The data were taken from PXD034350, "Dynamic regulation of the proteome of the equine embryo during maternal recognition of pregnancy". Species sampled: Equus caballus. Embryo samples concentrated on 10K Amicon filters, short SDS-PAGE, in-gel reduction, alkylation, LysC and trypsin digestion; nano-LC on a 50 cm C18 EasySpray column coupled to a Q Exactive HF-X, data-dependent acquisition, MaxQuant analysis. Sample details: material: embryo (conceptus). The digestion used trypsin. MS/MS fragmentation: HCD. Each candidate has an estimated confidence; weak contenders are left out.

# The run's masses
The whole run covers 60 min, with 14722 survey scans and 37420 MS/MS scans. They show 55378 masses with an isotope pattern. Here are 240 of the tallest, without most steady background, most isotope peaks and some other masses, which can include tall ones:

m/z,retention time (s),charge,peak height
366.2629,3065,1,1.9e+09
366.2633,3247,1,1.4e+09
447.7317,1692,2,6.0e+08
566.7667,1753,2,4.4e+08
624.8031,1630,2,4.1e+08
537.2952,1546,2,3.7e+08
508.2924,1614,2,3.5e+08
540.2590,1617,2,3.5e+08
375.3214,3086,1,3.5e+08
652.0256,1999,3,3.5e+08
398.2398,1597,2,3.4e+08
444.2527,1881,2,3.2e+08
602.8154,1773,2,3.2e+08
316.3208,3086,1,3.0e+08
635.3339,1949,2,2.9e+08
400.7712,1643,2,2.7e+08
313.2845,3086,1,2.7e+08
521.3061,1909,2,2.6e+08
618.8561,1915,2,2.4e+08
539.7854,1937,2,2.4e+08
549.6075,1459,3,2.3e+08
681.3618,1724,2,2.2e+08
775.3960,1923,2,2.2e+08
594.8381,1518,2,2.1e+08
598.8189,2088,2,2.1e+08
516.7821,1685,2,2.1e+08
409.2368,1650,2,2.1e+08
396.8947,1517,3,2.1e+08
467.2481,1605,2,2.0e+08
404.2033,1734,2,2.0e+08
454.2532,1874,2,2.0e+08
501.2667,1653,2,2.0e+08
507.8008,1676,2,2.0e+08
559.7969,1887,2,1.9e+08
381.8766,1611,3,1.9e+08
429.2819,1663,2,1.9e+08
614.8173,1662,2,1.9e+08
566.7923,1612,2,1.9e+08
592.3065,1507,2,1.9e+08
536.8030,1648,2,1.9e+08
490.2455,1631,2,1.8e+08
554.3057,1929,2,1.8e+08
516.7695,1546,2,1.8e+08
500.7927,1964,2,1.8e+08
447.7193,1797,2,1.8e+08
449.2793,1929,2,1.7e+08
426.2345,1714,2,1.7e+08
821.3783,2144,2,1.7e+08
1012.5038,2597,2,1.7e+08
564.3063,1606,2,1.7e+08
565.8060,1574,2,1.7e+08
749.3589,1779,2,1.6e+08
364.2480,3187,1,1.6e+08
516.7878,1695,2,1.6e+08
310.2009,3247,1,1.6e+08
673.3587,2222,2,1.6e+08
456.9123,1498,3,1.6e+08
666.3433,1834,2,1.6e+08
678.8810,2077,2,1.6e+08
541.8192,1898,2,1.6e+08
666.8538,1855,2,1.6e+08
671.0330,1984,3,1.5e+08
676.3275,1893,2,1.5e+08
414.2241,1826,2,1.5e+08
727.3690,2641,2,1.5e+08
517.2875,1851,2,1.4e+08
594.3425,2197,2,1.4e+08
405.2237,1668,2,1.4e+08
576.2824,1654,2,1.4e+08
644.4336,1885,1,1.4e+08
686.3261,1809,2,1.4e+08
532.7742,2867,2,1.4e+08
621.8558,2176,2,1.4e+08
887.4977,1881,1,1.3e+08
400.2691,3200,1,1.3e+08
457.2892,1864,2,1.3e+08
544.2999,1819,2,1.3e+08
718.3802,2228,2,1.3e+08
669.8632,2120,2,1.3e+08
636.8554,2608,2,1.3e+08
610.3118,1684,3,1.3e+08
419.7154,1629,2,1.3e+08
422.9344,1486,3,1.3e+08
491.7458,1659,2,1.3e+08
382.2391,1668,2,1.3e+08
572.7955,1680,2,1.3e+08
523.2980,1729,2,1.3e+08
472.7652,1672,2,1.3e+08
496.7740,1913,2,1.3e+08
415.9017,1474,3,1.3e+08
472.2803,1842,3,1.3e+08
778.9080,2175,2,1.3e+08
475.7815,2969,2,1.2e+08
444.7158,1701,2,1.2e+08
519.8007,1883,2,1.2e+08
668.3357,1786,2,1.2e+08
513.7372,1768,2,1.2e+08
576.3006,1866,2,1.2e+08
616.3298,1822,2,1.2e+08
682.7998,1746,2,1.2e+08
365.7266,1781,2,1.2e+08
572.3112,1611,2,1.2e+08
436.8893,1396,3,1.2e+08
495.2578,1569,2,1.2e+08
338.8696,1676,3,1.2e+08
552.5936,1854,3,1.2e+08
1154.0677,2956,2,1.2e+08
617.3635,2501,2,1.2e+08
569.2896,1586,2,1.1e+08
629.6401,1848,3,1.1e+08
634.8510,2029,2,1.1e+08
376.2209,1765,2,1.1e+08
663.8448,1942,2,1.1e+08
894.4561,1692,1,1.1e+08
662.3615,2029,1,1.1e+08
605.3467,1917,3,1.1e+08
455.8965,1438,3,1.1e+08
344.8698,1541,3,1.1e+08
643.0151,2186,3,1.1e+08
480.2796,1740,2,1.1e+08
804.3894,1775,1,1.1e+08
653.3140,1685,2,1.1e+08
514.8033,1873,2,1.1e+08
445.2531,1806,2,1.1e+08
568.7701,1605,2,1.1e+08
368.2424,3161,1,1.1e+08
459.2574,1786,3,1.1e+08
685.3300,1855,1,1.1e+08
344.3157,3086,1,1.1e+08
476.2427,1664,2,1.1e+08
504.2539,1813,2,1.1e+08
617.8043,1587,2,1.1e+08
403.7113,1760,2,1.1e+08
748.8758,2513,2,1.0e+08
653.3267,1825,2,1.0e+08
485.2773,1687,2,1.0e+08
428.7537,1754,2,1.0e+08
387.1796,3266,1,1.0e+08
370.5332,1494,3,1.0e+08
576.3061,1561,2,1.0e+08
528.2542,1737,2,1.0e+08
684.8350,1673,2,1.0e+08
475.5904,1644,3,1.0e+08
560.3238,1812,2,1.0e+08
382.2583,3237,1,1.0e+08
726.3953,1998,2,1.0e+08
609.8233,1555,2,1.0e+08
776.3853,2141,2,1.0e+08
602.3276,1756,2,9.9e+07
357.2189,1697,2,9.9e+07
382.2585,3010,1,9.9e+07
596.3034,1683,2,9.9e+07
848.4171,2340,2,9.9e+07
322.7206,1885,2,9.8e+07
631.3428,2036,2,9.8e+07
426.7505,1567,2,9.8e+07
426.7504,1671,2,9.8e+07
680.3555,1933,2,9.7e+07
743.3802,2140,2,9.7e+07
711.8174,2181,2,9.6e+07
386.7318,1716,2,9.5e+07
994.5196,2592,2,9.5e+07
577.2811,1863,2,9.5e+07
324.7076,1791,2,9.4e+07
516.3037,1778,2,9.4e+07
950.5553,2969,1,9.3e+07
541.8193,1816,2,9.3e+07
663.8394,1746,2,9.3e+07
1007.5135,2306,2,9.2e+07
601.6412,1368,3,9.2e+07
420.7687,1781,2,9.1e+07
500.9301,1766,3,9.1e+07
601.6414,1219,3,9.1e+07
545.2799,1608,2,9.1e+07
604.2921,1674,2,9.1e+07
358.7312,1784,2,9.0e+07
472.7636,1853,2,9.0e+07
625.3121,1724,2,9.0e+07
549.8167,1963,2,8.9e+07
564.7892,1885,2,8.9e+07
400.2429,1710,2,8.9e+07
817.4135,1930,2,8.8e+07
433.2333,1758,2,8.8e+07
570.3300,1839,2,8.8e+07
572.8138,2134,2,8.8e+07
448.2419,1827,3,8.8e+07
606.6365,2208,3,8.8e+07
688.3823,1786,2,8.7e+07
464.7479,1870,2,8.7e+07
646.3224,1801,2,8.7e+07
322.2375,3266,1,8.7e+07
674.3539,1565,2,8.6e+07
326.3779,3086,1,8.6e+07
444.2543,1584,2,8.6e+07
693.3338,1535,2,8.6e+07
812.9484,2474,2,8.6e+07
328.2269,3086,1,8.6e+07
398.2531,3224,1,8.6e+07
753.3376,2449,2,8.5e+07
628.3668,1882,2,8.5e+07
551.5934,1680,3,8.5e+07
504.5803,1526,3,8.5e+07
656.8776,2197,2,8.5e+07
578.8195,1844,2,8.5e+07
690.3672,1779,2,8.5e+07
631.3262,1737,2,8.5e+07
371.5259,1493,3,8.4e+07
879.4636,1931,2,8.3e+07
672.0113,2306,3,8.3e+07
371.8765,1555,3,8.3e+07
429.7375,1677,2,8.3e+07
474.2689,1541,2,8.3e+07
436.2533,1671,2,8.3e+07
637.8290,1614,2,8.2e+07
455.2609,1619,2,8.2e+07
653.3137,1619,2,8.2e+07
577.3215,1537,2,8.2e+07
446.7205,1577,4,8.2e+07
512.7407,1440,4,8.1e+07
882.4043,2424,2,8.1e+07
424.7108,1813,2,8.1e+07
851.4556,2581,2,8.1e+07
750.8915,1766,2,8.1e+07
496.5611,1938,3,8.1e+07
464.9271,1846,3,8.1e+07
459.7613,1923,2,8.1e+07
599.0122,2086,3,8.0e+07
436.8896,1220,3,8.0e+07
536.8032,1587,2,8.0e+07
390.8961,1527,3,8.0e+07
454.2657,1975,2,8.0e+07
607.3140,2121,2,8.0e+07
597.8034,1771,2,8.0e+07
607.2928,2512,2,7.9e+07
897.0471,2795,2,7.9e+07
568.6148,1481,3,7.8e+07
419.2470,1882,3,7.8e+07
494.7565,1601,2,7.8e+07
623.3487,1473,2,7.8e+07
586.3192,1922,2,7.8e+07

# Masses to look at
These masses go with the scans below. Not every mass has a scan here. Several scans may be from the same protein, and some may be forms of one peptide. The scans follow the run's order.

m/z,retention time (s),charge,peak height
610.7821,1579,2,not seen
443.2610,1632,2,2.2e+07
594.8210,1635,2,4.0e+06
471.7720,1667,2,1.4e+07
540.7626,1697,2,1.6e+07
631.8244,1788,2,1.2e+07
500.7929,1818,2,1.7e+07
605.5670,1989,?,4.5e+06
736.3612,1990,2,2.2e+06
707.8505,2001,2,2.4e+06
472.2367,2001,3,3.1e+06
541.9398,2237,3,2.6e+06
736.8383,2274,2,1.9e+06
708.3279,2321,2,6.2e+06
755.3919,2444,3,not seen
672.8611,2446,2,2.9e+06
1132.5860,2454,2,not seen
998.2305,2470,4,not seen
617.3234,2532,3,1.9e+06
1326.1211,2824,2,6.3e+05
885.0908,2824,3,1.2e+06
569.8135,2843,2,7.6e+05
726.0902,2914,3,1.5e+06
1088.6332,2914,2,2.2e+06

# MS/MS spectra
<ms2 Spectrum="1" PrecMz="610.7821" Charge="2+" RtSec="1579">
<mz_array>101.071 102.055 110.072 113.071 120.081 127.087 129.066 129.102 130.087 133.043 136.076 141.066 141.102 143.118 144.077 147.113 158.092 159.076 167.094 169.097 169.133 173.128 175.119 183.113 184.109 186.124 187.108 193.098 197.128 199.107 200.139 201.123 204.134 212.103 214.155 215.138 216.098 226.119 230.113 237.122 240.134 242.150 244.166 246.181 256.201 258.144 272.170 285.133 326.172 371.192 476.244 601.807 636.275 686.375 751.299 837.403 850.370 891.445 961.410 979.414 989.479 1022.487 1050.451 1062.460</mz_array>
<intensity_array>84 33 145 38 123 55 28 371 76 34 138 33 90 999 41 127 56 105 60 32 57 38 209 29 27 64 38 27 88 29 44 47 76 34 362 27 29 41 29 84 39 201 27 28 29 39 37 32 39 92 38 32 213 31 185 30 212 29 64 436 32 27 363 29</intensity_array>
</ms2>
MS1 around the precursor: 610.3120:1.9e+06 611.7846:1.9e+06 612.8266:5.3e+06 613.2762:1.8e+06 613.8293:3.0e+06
Ranked matches:
1) [Carbamidomethyl]-IAEVDC[Carbamidomethyl]TAER, favoured, 80%
Source protein: Thioredoxin domain-containing protein 5 (TXNDC5, F7CZH3), if the peptide is right
Peak annotations: 143.118 = a1 | 979.414 = y8 | 1050.451 = y9 | 214.155 = a2 | 636.275 = y5 | 850.370 = y7 | 175.119 = y1 | 242.150 = b2 | 751.299 = y6 | 371.192 = b3 | 961.410 = y8-H2O | 158.092 = y1-NH3 | 476.244 = y4 | 133.043 = imm C(cam) | 102.055 = imm E

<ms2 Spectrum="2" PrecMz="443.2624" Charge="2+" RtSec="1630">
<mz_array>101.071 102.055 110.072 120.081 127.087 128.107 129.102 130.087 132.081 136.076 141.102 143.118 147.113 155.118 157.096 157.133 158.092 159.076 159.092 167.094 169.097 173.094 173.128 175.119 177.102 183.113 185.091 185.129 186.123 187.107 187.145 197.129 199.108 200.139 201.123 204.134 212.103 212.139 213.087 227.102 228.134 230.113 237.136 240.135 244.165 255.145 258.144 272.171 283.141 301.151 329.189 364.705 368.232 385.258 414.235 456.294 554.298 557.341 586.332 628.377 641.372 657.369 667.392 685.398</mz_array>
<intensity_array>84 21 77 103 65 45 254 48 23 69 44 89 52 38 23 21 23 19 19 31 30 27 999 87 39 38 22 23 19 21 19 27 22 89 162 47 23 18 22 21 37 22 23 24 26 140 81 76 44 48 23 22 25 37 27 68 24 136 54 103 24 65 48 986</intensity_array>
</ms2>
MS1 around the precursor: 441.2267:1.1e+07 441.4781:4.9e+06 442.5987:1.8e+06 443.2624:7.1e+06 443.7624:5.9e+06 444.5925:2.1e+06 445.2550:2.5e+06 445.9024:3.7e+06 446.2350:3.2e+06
Ranked matches:
1) TVGATALPR, secure, 99%
Source protein: T-complex protein 1 subunit theta (K9K236)
Peak annotations: 173.128 = a2 | 685.398 = y7 | 129.102 = internal VG-CO | 201.123 = b2 | 255.145 = y2-NH3 | 557.341 = y5 | 628.377 = y6 | 175.119 = y1 | 258.144 = b3 | 272.171 = y2 | 456.294 = y4 | 301.151 = internal GATA | 667.392 = y7-H2O | 183.113 = b2-H2O | 228.134 = internal VGA | 385.258 = y3 | 173.094 = internal AT | 368.232 = y3-NH3 | 240.135 = b3-H2O | 212.103 = internal GAT-H2O | 185.129 = internal AL | 158.092 = y1-NH3 | 157.096 = internal VG | 230.113 = internal GAT | 157.133 = internal AL-CO

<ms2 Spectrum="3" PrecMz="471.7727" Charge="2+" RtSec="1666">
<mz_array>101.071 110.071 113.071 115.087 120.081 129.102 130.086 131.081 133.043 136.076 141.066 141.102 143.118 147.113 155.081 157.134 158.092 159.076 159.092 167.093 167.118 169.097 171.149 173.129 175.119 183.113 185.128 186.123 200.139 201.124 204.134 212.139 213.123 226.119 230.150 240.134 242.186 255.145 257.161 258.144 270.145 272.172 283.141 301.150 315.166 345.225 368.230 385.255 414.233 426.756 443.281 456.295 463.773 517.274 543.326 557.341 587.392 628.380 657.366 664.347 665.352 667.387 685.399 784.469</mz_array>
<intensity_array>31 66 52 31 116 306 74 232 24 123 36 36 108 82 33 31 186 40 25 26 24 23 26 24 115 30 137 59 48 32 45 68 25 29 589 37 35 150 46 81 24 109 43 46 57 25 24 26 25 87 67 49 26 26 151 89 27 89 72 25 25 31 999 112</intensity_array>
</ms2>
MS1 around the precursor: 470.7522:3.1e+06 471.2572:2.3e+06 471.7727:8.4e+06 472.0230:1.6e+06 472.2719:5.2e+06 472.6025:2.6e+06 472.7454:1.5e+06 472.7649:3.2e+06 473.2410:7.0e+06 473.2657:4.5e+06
Relative to scan 2, the neutral mass is about 57.02 Da heavier. The peaks in common include that scan's y1, y2, y3, y4, y5, y6 and y7. Moved by the same mass: that scan's b2 to 258.144, b3 to 315.166.
Ranked matches:
1) [Carbamidomethyl]-TVGATALPR, probable, 85%
Source protein: T-complex protein 1 subunit theta (K9K236)
Peak annotations: 685.399 = y7 | 230.150 = a2 | 131.081 = a1 | 158.092 = y1-NH3 | 255.145 = y2-NH3 | 185.128 = internal AL | 175.119 = y1 | 784.469 = y8 | 272.172 = y2 | 557.341 = y5 | 628.380 = y6 | 258.144 = b2 | 315.166 = b3 | 456.295 = y4 | 301.150 = internal GATA | 159.076 = b1 | 240.134 = b2-H2O | 667.387 = y7-H2O | 157.134 = internal AL-CO | 385.255 = y3 | 368.230 = y3-NH3

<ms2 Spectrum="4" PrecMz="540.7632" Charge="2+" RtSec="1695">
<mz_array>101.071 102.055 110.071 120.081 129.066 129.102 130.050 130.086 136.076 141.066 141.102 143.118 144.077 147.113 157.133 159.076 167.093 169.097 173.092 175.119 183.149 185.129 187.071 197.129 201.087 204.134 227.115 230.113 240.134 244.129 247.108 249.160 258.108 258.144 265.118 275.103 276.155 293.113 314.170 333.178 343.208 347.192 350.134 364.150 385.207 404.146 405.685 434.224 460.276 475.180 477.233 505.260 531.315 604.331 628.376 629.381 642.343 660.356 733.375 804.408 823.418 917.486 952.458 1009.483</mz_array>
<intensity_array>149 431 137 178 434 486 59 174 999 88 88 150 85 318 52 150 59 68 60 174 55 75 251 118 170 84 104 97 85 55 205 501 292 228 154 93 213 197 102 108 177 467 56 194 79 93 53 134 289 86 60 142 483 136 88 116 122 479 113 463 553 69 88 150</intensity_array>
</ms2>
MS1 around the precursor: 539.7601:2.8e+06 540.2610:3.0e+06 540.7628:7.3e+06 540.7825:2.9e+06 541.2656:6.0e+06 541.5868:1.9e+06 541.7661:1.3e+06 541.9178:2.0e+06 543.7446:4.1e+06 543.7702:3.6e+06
Ranked matches:
1) AGEYEALAEK, secure, 99%
Source protein: Formimidoyltransferase-cyclodeaminase (FTCD, F6RXZ6)
Peak annotations: 136.076 = imm Y | 823.418 = y7 | 129.102 = y1-H2O | 531.315 = y5 | 660.356 = y6 | 347.192 = y3 | 129.066 = b2 | 102.055 = imm E | 147.113 = y1 | 258.108 = b3 | 460.276 = y4 | 187.071 = internal GE | 258.144 = y2-H2O | 276.155 = y2 | 293.113 = internal EY | 364.150 = internal YEA | 130.086 = y1-NH3 | 201.087 = internal EA | 265.118 = internal EY-CO | 159.076 = internal GE-CO | 1009.483 = y9 | 101.071 = a2 | 642.343 = y6-H2O | 314.170 = internal EAL | 230.113 = a3 | 275.103 = internal EY-H2O | 952.458 = y8 | 385.207 = internal EALA | 185.129 = internal AL | 173.092 = internal EA-CO | 350.134 = internal GEY | 157.133 = internal AL-CO
Apparently also in the isolation window: YLAEVATGEK [z=2] - 333.178 = y3 | 434.224 = y4 | 477.233 = b4 | 505.260 = y5 | 604.331 = y6 | 733.375 = y7 | 804.408 = y8

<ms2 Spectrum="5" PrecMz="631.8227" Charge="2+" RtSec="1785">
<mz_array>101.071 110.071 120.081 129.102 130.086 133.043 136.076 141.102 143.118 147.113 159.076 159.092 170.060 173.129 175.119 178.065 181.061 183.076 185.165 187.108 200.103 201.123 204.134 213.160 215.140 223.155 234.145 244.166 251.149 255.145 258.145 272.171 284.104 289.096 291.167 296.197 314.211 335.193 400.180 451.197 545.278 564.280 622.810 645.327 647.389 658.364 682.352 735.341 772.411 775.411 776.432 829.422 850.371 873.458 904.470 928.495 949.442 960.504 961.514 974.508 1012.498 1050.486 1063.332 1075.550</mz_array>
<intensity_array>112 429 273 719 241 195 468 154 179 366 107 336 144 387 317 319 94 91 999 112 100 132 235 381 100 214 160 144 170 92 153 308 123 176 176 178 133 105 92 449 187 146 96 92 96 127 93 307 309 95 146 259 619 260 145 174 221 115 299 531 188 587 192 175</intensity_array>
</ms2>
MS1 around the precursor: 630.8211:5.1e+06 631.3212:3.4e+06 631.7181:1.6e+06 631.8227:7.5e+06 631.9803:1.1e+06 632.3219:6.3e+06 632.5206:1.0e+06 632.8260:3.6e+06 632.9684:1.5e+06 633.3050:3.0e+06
Ranked matches:
1) VITVDGNIC[Carbamidomethyl]SGK, secure, 99%
Source protein: NADH dehydrogenase [ubiquinone] 1 alpha subcomplex subunit 10, mitochondrial (NDUFA10, A0A9L0SF30)
Peak annotations: 185.165 = a2 | 129.102 = y1-H2O | 850.371 = y8 | 1050.486 = y10 | 451.197 = y4 | 213.160 = b2 | 147.113 = y1 | 735.341 = y7 | 130.086 = y1-NH3 | 204.134 = y2 | 949.442 = y9 | 133.043 = imm C(cam) | 296.197 = b3-H2O | 291.167 = y3 | 564.280 = y5 | 314.211 = b3 | 187.108 = y2-NH3 | 400.180 = internal DGNI

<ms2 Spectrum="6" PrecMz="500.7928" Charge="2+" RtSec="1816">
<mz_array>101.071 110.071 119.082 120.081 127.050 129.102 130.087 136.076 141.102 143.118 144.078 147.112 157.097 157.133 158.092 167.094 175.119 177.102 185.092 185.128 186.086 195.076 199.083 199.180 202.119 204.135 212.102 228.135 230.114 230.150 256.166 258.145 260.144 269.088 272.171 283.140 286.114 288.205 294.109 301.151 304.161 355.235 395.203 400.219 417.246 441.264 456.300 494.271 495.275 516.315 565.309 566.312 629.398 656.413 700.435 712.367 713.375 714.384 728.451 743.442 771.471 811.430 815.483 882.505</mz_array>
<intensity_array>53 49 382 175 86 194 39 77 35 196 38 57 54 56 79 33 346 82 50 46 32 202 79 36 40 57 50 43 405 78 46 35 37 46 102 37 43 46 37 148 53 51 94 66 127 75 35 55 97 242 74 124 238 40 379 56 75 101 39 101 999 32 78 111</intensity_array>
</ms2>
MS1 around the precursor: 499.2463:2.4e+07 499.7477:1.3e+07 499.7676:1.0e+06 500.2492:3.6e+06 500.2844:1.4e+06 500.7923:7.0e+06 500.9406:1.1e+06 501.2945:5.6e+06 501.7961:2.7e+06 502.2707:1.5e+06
Ranked matches:
1) TQAALVLER, secure, 99%
Source protein: Formimidoyltransferase-cyclodeaminase (FTCD, F6RXZ6)
Peak annotations: 771.471 = y7 | 230.114 = b2 | 700.435 = y6 | 175.119 = y1 | 516.315 = y4 | 629.398 = y5 | 301.151 = b3 | 417.246 = y3 | 882.505 = y8-NH3 | 158.092 = y1-NH3 | 441.264 = y8-H2O++ | 400.219 = y3-NH3 | 157.133 = internal AL-CO | 101.071 = imm Q | 304.161 = y2 | 355.235 = internal AALV | 212.102 = b2-H2O | 185.128 = internal AL | 256.166 = internal AAL | 202.119 = a2 | 283.140 = b3-H2O

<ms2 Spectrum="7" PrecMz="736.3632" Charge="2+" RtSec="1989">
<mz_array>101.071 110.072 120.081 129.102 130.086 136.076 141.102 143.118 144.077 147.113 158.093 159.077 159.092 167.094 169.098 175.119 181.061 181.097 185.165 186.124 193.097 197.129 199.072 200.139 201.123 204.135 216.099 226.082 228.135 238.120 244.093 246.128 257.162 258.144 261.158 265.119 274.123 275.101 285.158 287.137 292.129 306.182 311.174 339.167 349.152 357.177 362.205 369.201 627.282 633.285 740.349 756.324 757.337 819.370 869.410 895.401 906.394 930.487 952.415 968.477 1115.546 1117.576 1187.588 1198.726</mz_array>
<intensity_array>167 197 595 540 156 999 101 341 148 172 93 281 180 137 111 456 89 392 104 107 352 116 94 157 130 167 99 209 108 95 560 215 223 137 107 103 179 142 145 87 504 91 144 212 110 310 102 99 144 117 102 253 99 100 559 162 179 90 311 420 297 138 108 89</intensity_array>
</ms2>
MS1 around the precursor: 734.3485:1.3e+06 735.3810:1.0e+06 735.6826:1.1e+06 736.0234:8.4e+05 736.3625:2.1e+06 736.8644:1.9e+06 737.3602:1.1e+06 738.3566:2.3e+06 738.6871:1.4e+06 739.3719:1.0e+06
Ranked matches:
1) ENLFVLEEEH[Carbamidomethyl]R, favoured, 70%
Source protein: Formimidoyltransferase-cyclodeaminase (FTCD, F6RXZ6), if the peptide is right
Peak annotations: 120.081 = imm F | 244.093 = b2 | 869.410 = y6 | 175.119 = y1 | 968.477 = y7 | 357.177 = b3 | 1115.546 = y8 | 756.324 = y5 | 339.167 = b3-H2O | 226.082 = b2-H2O | 110.072 = imm H | 627.282 = y4 | 216.099 = a2 | 369.201 = y2 | 158.093 = y1-NH3

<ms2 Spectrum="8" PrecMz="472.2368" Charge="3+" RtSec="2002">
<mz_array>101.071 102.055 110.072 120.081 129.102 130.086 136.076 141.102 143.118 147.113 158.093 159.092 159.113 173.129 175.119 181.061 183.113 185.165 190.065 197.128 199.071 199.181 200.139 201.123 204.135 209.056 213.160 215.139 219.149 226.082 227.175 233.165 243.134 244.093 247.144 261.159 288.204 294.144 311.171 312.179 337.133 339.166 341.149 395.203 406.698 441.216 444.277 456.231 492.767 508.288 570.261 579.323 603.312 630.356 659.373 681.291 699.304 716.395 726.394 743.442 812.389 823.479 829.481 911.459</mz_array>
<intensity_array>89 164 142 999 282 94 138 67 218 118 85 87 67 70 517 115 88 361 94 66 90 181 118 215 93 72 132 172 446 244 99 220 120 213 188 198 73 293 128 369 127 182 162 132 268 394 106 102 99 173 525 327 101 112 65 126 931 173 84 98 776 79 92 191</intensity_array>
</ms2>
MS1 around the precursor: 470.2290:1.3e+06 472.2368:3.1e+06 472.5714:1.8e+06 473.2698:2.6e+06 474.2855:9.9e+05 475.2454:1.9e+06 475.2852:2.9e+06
Ranked matches:
1) ENLFVLEEEHR, secure, 99%
Source protein: Formimidoyltransferase-cyclodeaminase (FTCD, F6RXZ6)
Peak annotations: 120.081 = imm F | 699.304 = y5 | 812.389 = y6 | 570.261 = y4 | 175.119 = y1 | 219.149 = internal FV-CO | 441.216 = y3 | 312.179 = y2 | 185.165 = internal VL-CO | 406.698 = y6++ | 226.082 = b2-H2O | 233.165 = internal LF-CO | 244.093 = b2 | 261.159 = internal LF | 911.459 = y7 | 247.144 = internal FV | 339.166 = b3-H2O | 716.395 = b6 | 215.139 = internal LE-CO | 102.055 = a1 | 341.149 = y5-H2O++ | 110.072 = imm H | 213.160 = internal VL | 681.291 = y5-H2O | 243.134 = internal LE | 456.231 = y7++ | 603.312 = b5 | 158.093 = y1-NH3

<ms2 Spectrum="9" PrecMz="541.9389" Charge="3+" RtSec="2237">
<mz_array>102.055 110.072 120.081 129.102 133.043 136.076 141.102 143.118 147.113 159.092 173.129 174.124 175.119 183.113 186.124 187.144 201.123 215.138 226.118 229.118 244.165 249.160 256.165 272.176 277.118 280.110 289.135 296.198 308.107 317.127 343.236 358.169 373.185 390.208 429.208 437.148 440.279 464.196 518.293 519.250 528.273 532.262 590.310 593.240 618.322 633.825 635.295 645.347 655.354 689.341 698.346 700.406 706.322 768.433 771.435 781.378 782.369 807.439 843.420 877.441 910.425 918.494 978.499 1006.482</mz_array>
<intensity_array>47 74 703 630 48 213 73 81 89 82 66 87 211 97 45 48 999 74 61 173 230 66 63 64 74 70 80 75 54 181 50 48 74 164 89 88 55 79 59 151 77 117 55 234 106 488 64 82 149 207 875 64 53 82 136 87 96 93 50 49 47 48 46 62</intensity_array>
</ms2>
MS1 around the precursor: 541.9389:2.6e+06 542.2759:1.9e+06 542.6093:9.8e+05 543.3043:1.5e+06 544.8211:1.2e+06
Ranked matches:
1) DLESLREYVESQR, secure, 99%
Source protein: Thioredoxin domain-containing protein 5 (TXNDC5, F7CZH3)
Peak annotations: 201.123 = a2 | 698.346 = y11++ | 633.825 = y10++ | 136.076 = imm Y | 175.119 = y1 | 689.341 = y11-H2O++ | 229.118 = b2 | 390.208 = y3 | 519.250 = y4 | 618.322 = y5 | 781.378 = y6 | 373.185 = y3-NH3 | 1006.482 = b8 | 590.310 = y9++ | 843.420 = b7 | 910.425 = y7 | 102.055 = imm E

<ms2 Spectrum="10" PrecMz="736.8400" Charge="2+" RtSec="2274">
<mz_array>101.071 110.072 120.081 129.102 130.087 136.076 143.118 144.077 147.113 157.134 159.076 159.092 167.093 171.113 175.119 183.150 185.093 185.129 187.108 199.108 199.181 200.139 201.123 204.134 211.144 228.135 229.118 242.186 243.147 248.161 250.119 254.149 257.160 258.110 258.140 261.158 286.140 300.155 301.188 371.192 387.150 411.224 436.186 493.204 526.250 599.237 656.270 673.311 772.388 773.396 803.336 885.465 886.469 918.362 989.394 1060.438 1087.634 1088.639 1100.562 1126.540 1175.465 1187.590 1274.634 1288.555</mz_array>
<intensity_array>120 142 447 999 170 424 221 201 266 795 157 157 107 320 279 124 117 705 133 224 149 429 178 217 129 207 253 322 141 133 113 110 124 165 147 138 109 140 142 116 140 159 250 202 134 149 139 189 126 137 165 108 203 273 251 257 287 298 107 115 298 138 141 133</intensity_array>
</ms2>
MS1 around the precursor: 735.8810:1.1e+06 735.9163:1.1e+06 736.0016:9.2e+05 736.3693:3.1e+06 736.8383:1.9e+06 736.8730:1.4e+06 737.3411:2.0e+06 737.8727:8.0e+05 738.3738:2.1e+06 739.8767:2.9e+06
Ranked matches:
1) ALLDAADFYC[Carbamidomethyl]E[Carbamidomethyl]K, favoured, 70%
Source protein: Formimidoyltransferase-cyclodeaminase (FTCD, F6RXZ6), if the peptide is right
Peak annotations: 129.102 = y1-H2O | 157.134 = a2 | 185.129 = b2 | 120.081 = imm F | 136.076 = imm Y | 1175.465 = y9 | 918.362 = y6 | 147.113 = y1 | 1060.438 = y8 | 989.394 = y7 | 493.204 = y3 | 130.087 = y1-NH3 | 258.110 = internal DAA | 803.336 = y5 | 300.155 = internal LDA | 656.270 = y4 | 1288.555 = y10 | 371.192 = internal LDAA

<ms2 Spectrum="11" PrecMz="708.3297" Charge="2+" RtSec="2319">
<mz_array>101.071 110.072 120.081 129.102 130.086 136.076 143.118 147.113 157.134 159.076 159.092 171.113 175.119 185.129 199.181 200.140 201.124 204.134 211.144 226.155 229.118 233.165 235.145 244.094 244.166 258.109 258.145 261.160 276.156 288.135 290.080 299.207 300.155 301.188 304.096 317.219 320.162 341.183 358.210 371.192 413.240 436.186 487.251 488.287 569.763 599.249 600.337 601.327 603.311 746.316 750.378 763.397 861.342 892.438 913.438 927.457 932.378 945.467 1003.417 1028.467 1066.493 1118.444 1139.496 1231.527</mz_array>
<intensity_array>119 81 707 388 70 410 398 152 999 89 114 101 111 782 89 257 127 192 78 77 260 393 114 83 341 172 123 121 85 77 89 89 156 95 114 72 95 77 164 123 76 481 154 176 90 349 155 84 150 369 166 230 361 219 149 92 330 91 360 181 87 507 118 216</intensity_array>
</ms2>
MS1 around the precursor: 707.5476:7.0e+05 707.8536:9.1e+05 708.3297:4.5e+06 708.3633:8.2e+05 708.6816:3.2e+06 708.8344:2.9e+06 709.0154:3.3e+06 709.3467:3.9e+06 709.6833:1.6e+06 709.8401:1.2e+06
Ranked matches:
1) ALLDAADFYC[Carbamidomethyl]EK, secure, 99%
Source protein: Formimidoyltransferase-cyclodeaminase (FTCD, F6RXZ6)
Peak annotations: 157.134 = a2 | 185.129 = b2 | 120.081 = imm F | 1118.444 = y9 | 436.186 = y3 | 136.076 = imm Y | 129.102 = y1-H2O | 746.316 = y5 | 861.342 = y6 | 1003.417 = y8 | 599.249 = y4 | 932.378 = y7 | 229.118 = internal LD | 1231.527 = y10 | 258.109 = internal DAA | 300.155 = internal LDA | 147.113 = y1 | 201.124 = internal LD-CO | 371.192 = internal LDAA | 258.145 = y2-H2O | 290.080 = internal C[Carbamidomethyl]E | 276.156 = y2 | 413.240 = b4 | 130.086 = y1-NH3

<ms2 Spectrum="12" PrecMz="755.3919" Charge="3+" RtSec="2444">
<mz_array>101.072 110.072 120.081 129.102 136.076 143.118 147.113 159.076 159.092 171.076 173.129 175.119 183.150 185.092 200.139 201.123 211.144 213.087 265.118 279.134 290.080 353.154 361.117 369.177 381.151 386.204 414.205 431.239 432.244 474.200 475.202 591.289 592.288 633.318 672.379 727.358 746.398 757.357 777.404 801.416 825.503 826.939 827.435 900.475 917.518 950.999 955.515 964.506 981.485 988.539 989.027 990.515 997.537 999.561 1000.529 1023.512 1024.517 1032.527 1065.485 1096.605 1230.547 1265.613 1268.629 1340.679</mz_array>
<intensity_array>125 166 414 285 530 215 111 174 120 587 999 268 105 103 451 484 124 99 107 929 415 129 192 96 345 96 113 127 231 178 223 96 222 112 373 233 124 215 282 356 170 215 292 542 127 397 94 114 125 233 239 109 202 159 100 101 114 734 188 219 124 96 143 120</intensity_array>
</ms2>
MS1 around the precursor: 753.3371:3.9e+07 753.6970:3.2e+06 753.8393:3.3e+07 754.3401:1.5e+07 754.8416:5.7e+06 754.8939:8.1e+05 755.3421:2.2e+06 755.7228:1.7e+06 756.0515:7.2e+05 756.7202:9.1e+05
Ranked matches:
1) TVYTFVGRPEDVVEGALNAAR, secure, 99%
Source protein: Formimidoyltransferase-cyclodeaminase (FTCD, F6RXZ6)
Peak annotations: 173.129 = a2 | 1032.527 = y19++ | 136.076 = imm Y | 201.123 = b2 | 120.081 = imm F | 950.999 = y18++ | 672.379 = y7 | 801.416 = y8 | 827.435 = y16++ isotope | 777.404 = y15++ | 175.119 = y1 | 826.939 = y16++ | 999.561 = y10 | 431.239 = y4 | 1340.679 = y13 | 414.205 = y4-NH3 | 633.318 = b11++ | 265.118 = internal YT | 1023.512 = y19-H2O++ | 1265.613 = b11

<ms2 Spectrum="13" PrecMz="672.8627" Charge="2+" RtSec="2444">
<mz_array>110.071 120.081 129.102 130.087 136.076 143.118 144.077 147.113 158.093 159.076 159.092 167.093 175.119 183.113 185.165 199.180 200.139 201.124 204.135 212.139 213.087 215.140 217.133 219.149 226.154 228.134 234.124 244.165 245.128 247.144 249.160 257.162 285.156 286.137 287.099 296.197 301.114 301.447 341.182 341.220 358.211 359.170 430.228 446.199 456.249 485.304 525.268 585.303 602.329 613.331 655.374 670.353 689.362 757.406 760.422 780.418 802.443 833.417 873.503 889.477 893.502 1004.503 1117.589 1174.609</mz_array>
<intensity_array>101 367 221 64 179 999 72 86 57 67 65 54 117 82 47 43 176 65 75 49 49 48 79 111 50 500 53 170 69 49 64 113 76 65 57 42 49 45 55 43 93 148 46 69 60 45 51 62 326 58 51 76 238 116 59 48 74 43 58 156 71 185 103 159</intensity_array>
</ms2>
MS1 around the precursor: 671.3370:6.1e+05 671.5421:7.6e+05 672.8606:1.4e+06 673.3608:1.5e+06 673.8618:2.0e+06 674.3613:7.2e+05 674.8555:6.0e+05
Ranked matches:
1) [Carbamidomethyl]-LGLDSLSPFNPK, probable, 85%
Source protein: Formimidoyltransferase-cyclodeaminase (FTCD, F6RXZ6)
Peak annotations: 143.118 = a1 | 228.134 = b2 | 120.081 = imm F | 602.329 = y5 | 689.362 = y6 | 129.102 = y1-H2O | 1004.503 = y9 | 200.139 = a2 | 244.165 = y2 | 1174.609 = y11 | 889.477 = y8 | 359.170 = internal PFN | 1117.589 = y10 | 358.211 = y3 | 147.113 = y1 | 183.113 = internal SL-H2O | 217.133 = internal PF-CO | 802.443 = y7 | 245.128 = internal PF | 201.124 = internal SL | 286.137 = internal GLD | 130.087 = y1-NH3 | 585.303 = y5-NH3 | 456.249 = b4 | 341.182 = y3-NH3 | 525.268 = b5-H2O | 226.154 = y2-H2O | 341.220 = b3

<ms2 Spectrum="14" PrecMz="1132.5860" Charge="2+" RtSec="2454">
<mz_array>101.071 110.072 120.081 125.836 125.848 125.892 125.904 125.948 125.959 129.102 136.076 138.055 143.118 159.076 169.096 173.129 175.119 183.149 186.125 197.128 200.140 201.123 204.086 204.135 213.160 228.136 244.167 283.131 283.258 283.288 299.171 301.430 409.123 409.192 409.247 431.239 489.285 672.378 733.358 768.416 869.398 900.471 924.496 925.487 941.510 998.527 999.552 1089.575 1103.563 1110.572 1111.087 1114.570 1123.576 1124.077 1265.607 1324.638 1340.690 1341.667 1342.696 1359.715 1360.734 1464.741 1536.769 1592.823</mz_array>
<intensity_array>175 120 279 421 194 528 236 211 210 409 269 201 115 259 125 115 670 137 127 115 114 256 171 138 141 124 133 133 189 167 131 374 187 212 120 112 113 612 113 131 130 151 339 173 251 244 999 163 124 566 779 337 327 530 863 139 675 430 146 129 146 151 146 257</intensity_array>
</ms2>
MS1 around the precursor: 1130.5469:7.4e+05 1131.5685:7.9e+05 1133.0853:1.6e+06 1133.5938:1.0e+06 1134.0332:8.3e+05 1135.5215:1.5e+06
The same neutral mass as scan 12, at another charge and at about the same time. Recurring here: scan 12's b2, b11, y1, y4, y7, y10 and y13.
Ranked matches:
1) TVYTFVGRPEDVVEGALNAAR, probable, 90%
Source protein: Formimidoyltransferase-cyclodeaminase (FTCD, F6RXZ6)
Peak annotations: 999.552 = y10 | 1265.607 = b11 | 1340.690 = y13 | 175.119 = y1 | 672.378 = y7 | 1124.077 = precursor-NH3++ | 924.496 = b8 | 1114.570 = y11 | 1123.576 = precursor-H2O++ | 120.081 = imm F | 136.076 = imm Y | 1592.823 = b14 | 201.123 = b2 | 900.471 = y17++ | 1536.769 = y15-NH3 | 299.171 = internal ALN | 228.136 = internal LN | 173.129 = a2 | 200.140 = internal LN-CO | 431.239 = y4

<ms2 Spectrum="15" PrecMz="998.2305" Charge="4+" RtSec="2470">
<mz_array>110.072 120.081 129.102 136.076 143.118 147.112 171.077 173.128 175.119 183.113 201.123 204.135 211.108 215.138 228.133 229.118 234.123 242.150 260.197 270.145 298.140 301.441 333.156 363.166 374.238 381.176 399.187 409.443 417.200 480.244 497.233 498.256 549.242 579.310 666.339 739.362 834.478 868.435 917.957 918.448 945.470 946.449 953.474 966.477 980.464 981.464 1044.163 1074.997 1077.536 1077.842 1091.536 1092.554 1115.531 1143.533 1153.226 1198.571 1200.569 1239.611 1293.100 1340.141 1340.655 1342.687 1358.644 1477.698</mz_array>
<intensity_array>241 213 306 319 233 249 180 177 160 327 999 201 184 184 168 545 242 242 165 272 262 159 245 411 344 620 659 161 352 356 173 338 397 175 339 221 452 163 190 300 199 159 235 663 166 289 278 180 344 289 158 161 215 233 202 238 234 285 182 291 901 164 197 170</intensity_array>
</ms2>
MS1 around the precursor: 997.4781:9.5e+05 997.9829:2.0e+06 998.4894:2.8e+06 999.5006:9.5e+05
Ranked matches:
1) EVSTVELTSTN[Deamidated]LEWLHGC[Carbamidomethyl]PPPYHTFEEPTYVNLK at M+1, uncertain, 55%
2) EVSTVELTSTNLEWLHGC[Carbamidomethyl]PPPYHTFEEPTYVNLK at M+2, outside chance, 30%
Source protein: Cytochrome c oxidase subunit 1 (MT-CO1, P48659)
Peak annotations (best match): 201.123 = a2 | 1340.655 = y11 | 966.477 = y16++ | 399.187 = b4-H2O | 229.118 = b2 | 834.478 = y7 | 549.242 = internal YHTF | 417.200 = b4 | 374.238 = y3 | 498.256 = b5-H2O | 136.076 = imm Y | 129.102 = y1-H2O | 1077.842 = y27+++ | 981.464 = y24+++ | 1239.611 = y10 | 1044.163 = y26+++ | 298.140 = b3-H2O | 147.112 = y1 | 110.072 = imm H | 1143.533 = y19++ | 739.362 = y12++ | 1115.531 = y28+++ | 120.081 = imm F | 917.957 = y15++ | 215.138 = internal LT | 211.108 = b2-H2O | 1293.100 = y21++ | 1074.997 = y18++ | 228.133 = internal NL | 260.197 = y2 | 1092.554 = y9

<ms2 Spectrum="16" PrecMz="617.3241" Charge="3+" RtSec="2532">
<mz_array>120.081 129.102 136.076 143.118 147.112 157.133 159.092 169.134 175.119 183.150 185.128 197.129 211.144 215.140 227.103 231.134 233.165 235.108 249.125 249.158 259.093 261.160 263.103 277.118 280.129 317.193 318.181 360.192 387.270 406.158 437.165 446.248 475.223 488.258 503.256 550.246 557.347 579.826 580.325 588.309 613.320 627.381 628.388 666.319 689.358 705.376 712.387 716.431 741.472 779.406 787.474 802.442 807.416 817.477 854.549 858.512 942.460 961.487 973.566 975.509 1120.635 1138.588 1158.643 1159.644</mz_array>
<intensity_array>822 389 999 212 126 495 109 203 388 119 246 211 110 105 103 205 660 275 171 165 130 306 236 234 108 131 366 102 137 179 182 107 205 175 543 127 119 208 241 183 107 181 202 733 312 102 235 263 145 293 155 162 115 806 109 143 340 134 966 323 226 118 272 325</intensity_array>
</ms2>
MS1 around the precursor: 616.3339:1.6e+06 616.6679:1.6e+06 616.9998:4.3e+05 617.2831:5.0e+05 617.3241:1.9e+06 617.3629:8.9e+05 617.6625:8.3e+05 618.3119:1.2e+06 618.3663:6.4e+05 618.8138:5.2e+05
Ranked matches:
1) LAEELGVPVYLYGEAAR, probable, 90%
Source protein: Formimidoyltransferase-cyclodeaminase (FTCD, F6RXZ6)
Peak annotations: 136.076 = imm Y | 666.319 = y6 | 503.256 = y5 | 157.133 = a2 | 175.119 = y1 | 942.460 = y8 | 779.406 = y7 | 185.128 = b2 | 712.387 = b7 | 317.193 = y3 | 1138.588 = y10 | 613.320 = b6 | 360.192 = internal PVY
Apparently also in the isolation window: IFGVTTLDIVR [z=2] - 261.160 = b2 | 318.181 = b3 | 387.270 = y3 | 716.431 = y6 | 817.477 = y7 | 973.566 = y9 | 1120.635 = y10

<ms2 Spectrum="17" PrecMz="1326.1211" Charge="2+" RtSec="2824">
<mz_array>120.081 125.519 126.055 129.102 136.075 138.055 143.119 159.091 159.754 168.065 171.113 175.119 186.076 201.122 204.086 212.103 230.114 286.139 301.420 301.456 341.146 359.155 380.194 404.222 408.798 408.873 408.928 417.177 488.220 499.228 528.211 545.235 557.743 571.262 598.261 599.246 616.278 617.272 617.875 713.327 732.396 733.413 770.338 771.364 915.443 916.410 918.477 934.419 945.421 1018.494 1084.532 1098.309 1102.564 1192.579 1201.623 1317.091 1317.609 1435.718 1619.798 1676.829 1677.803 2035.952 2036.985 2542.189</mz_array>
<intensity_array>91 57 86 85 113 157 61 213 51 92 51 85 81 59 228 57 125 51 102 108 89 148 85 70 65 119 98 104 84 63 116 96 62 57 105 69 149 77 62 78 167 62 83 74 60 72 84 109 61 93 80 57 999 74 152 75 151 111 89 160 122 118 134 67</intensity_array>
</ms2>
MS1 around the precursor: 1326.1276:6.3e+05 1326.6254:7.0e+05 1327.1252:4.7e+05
Ranked matches:
1) QTEWAPDFGPSSFVPSWGATVTGAR, probable, 90%
Source protein: Formimidoyltransferase-cyclodeaminase (FTCD, F6RXZ6)
Peak annotations: 1102.564 = y11 | 159.091 = imm W | 732.396 = y8 | 1676.829 = y17 | 1201.623 = y12 | 1317.609 = precursor-NH3++ | 616.278 = b5 | 359.155 = b3 | 230.114 = b2 | 2035.952 = y20 | 528.211 = b4-NH3 | 1435.718 = y14 | 598.261 = b5-H2O | 417.177 = internal TEW | 545.235 = b4 | 1018.494 = y20++ | 120.081 = imm F | 1619.798 = y16 | 341.146 = b3-H2O | 175.119 = y1 | 918.477 = y9 | 1084.532 = y11-H2O | 713.327 = b6 | 404.222 = y4 | 599.246 = b5-NH3 | 499.228 = internal PSWGA | 201.122 = internal TV | 212.103 = b2-H2O

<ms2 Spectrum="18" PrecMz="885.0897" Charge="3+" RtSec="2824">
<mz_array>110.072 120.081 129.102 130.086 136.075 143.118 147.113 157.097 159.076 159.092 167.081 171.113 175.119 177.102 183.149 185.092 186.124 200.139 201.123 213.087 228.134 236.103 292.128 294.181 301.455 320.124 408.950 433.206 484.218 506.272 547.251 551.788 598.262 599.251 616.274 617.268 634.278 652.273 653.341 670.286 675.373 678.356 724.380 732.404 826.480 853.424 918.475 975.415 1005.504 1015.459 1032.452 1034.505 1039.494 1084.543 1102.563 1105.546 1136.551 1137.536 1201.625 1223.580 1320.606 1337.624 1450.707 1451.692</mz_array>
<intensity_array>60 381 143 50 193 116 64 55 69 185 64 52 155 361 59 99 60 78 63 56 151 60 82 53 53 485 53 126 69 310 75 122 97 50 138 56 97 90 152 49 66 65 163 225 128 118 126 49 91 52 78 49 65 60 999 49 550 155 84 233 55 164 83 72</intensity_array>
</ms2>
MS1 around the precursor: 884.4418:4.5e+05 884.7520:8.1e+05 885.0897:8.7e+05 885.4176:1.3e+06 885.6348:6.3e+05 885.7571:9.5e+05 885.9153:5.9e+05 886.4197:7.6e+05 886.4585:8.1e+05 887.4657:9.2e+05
Ranked matches:
1) QTEWAPDFGPSSFVPSWGATVTGAR at M+2, probable, 90%
Source protein: Formimidoyltransferase-cyclodeaminase (FTCD, F6RXZ6)
Peak annotations: 1102.563 = y11 | 320.124 = internal DFG | 120.081 = imm F | 732.404 = y8 | 159.092 = imm W | 175.119 = y1 | 616.274 = b5 | 918.475 = y9 | 551.788 = y11++ | 598.262 = b5-H2O | 1005.504 = y10 | 1201.625 = y12 | 1032.452 = b9 | 484.218 = internal EWAP | 675.373 = y7 | 1084.543 = y11-H2O | 213.087 = b2-NH3 | 599.251 = b5-NH3 | 975.415 = b8

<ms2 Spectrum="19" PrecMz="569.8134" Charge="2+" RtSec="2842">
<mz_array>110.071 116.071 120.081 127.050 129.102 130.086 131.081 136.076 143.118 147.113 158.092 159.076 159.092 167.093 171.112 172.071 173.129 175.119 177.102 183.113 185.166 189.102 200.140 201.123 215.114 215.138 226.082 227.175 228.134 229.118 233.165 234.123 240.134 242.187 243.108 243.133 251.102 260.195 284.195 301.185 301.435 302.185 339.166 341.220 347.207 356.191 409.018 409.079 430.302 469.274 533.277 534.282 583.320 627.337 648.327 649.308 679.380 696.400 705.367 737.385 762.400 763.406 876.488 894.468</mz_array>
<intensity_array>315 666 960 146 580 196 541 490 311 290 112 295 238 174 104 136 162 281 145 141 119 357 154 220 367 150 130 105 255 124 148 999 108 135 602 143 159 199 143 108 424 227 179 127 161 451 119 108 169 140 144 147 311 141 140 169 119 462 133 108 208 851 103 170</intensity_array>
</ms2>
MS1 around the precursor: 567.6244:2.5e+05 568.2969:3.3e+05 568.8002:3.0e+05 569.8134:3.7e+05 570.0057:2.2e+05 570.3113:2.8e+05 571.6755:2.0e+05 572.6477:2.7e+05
Ranked matches:
1) [Carbamidomethyl]-NALLNLVGGNP, probable, 90%
Source protein: Annexin (LOC100052045, A0A5F5PWB7)
Peak annotations: 116.071 = y1 | 243.108 = b2 | 696.400 = b6 | 356.191 = b3 | 215.114 = a2 | 583.320 = b5 | 339.166 = b3-NH3 | 469.274 = b4 | 172.071 = b1 | 226.082 = b2-NH3 | 341.220 = internal LLN | 679.380 = b6-NH3

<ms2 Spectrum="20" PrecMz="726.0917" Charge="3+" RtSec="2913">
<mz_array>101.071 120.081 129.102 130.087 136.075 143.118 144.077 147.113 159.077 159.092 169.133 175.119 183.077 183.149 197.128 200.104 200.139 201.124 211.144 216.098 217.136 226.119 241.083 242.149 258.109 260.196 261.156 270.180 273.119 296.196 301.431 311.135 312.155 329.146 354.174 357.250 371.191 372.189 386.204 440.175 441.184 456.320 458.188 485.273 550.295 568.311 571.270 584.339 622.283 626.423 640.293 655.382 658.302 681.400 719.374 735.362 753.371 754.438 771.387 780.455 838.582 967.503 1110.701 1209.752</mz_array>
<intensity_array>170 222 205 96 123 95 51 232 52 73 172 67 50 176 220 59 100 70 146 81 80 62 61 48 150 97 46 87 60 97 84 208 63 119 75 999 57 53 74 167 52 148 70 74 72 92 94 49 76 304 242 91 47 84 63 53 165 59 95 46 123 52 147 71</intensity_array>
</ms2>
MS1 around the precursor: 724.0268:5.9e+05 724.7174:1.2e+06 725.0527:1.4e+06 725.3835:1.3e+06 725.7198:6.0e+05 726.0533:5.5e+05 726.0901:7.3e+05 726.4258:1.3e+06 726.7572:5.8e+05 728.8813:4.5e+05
Ranked matches:
1) EAQELSLPVVGSQLVGLVPLK, secure, 99%
Source protein: Formimidoyltransferase-cyclodeaminase (FTCD, F6RXZ6)
Peak annotations: 357.250 = y3 | 626.423 = y6 | 640.293 = b6-H2O | 147.113 = y1 | 197.128 = internal PV | 311.135 = b3-H2O | 129.102 = y1-H2O | 183.149 = internal LP-CO | 169.133 = internal PV-CO | 101.071 = imm Q | 440.175 = b4-H2O | 753.371 = b7-H2O | 258.109 = internal QE | 456.320 = y4 | 1110.701 = y11 | 211.144 = internal LP | 838.582 = y8 | 329.146 = b3 | 296.196 = internal PVV | 260.196 = y2 | 130.087 = y1-NH3 | 771.387 = b7 | 571.270 = b5 | 568.311 = internal PVVGSQ | 270.180 = internal LVG | 216.098 = internal SQ | 386.204 = internal GSQL | 1209.752 = y12 | 201.124 = internal LS | 458.188 = b4 | 273.119 = internal GSQ | 200.104 = internal AQ | 371.191 = internal QEL | 372.189 = internal VGSQ | 967.503 = b9 | 183.077 = b2-H2O | 242.149 = internal QL | 658.302 = b6

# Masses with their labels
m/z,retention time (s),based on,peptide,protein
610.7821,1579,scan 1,[Carbamidomethyl]-IAEVDC[Carbamidomethyl]TAER (uncertain),"TXNDC5, if the peptide is right"
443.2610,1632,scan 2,TVGATALPR,T-complex protein 1 subunit theta (K9K236)
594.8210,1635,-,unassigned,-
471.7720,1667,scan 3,[Carbamidomethyl]-TVGATALPR,T-complex protein 1 subunit theta (K9K236)
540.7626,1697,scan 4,AGEYEALAEK,FTCD
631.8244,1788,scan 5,VITVDGNIC[Carbamidomethyl]SGK,NDUFA10
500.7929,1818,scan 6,TQAALVLER,FTCD
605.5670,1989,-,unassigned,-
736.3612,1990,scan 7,ENLFVLEEEH[Carbamidomethyl]R (uncertain),"FTCD, if the peptide is right"
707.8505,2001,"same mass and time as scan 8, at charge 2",ENLFVLEEEHR,FTCD
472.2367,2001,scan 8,ENLFVLEEEHR,FTCD
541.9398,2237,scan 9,DLESLREYVESQR,TXNDC5
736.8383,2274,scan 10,ALLDAADFYC[Carbamidomethyl]E[Carbamidomethyl]K (uncertain),"FTCD, if the peptide is right"
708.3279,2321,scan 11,ALLDAADFYC[Carbamidomethyl]EK,FTCD
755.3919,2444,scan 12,TVYTFVGRPEDVVEGALNAAR,FTCD
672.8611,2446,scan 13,[Carbamidomethyl]-LGLDSLSPFNPK,FTCD
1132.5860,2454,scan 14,TVYTFVGRPEDVVEGALNAAR,FTCD
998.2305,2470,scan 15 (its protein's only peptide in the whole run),EVSTVELTSTN[Deamidated]LEWLHGC[Carbamidomethyl]PPPYHTFEEPTYVNLK at M+1 (uncertain),MT-CO1 (rests on one peptide)
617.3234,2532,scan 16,LAEELGVPVYLYGEAAR,FTCD
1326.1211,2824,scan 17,QTEWAPDFGPSSFVPSWGATVTGAR,FTCD
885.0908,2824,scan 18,QTEWAPDFGPSSFVPSWGATVTGAR at M+2,FTCD
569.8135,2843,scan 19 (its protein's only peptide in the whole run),[Carbamidomethyl]-NALLNLVGGNP,Annexin (A0A5F5PWB7) (rests on one peptide)
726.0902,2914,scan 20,EAQELSLPVVGSQLVGLVPLK,FTCD
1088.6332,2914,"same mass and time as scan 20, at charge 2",EAQELSLPVVGSQLVGLVPLK,FTCD

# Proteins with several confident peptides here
- Scans 4, 6, 8, 11, 12, 13, 14, 16, 17, 18 and 20: 9 peptides of Formimidoyltransferase-cyclodeaminase (FTCD, F6RXZ6). These scans cover residues 47-67, 115-131, 143-152, 155-179, 256-299, 307-318 and 527-535 of its 541 residues. Scans 7 and 10 may belong here too.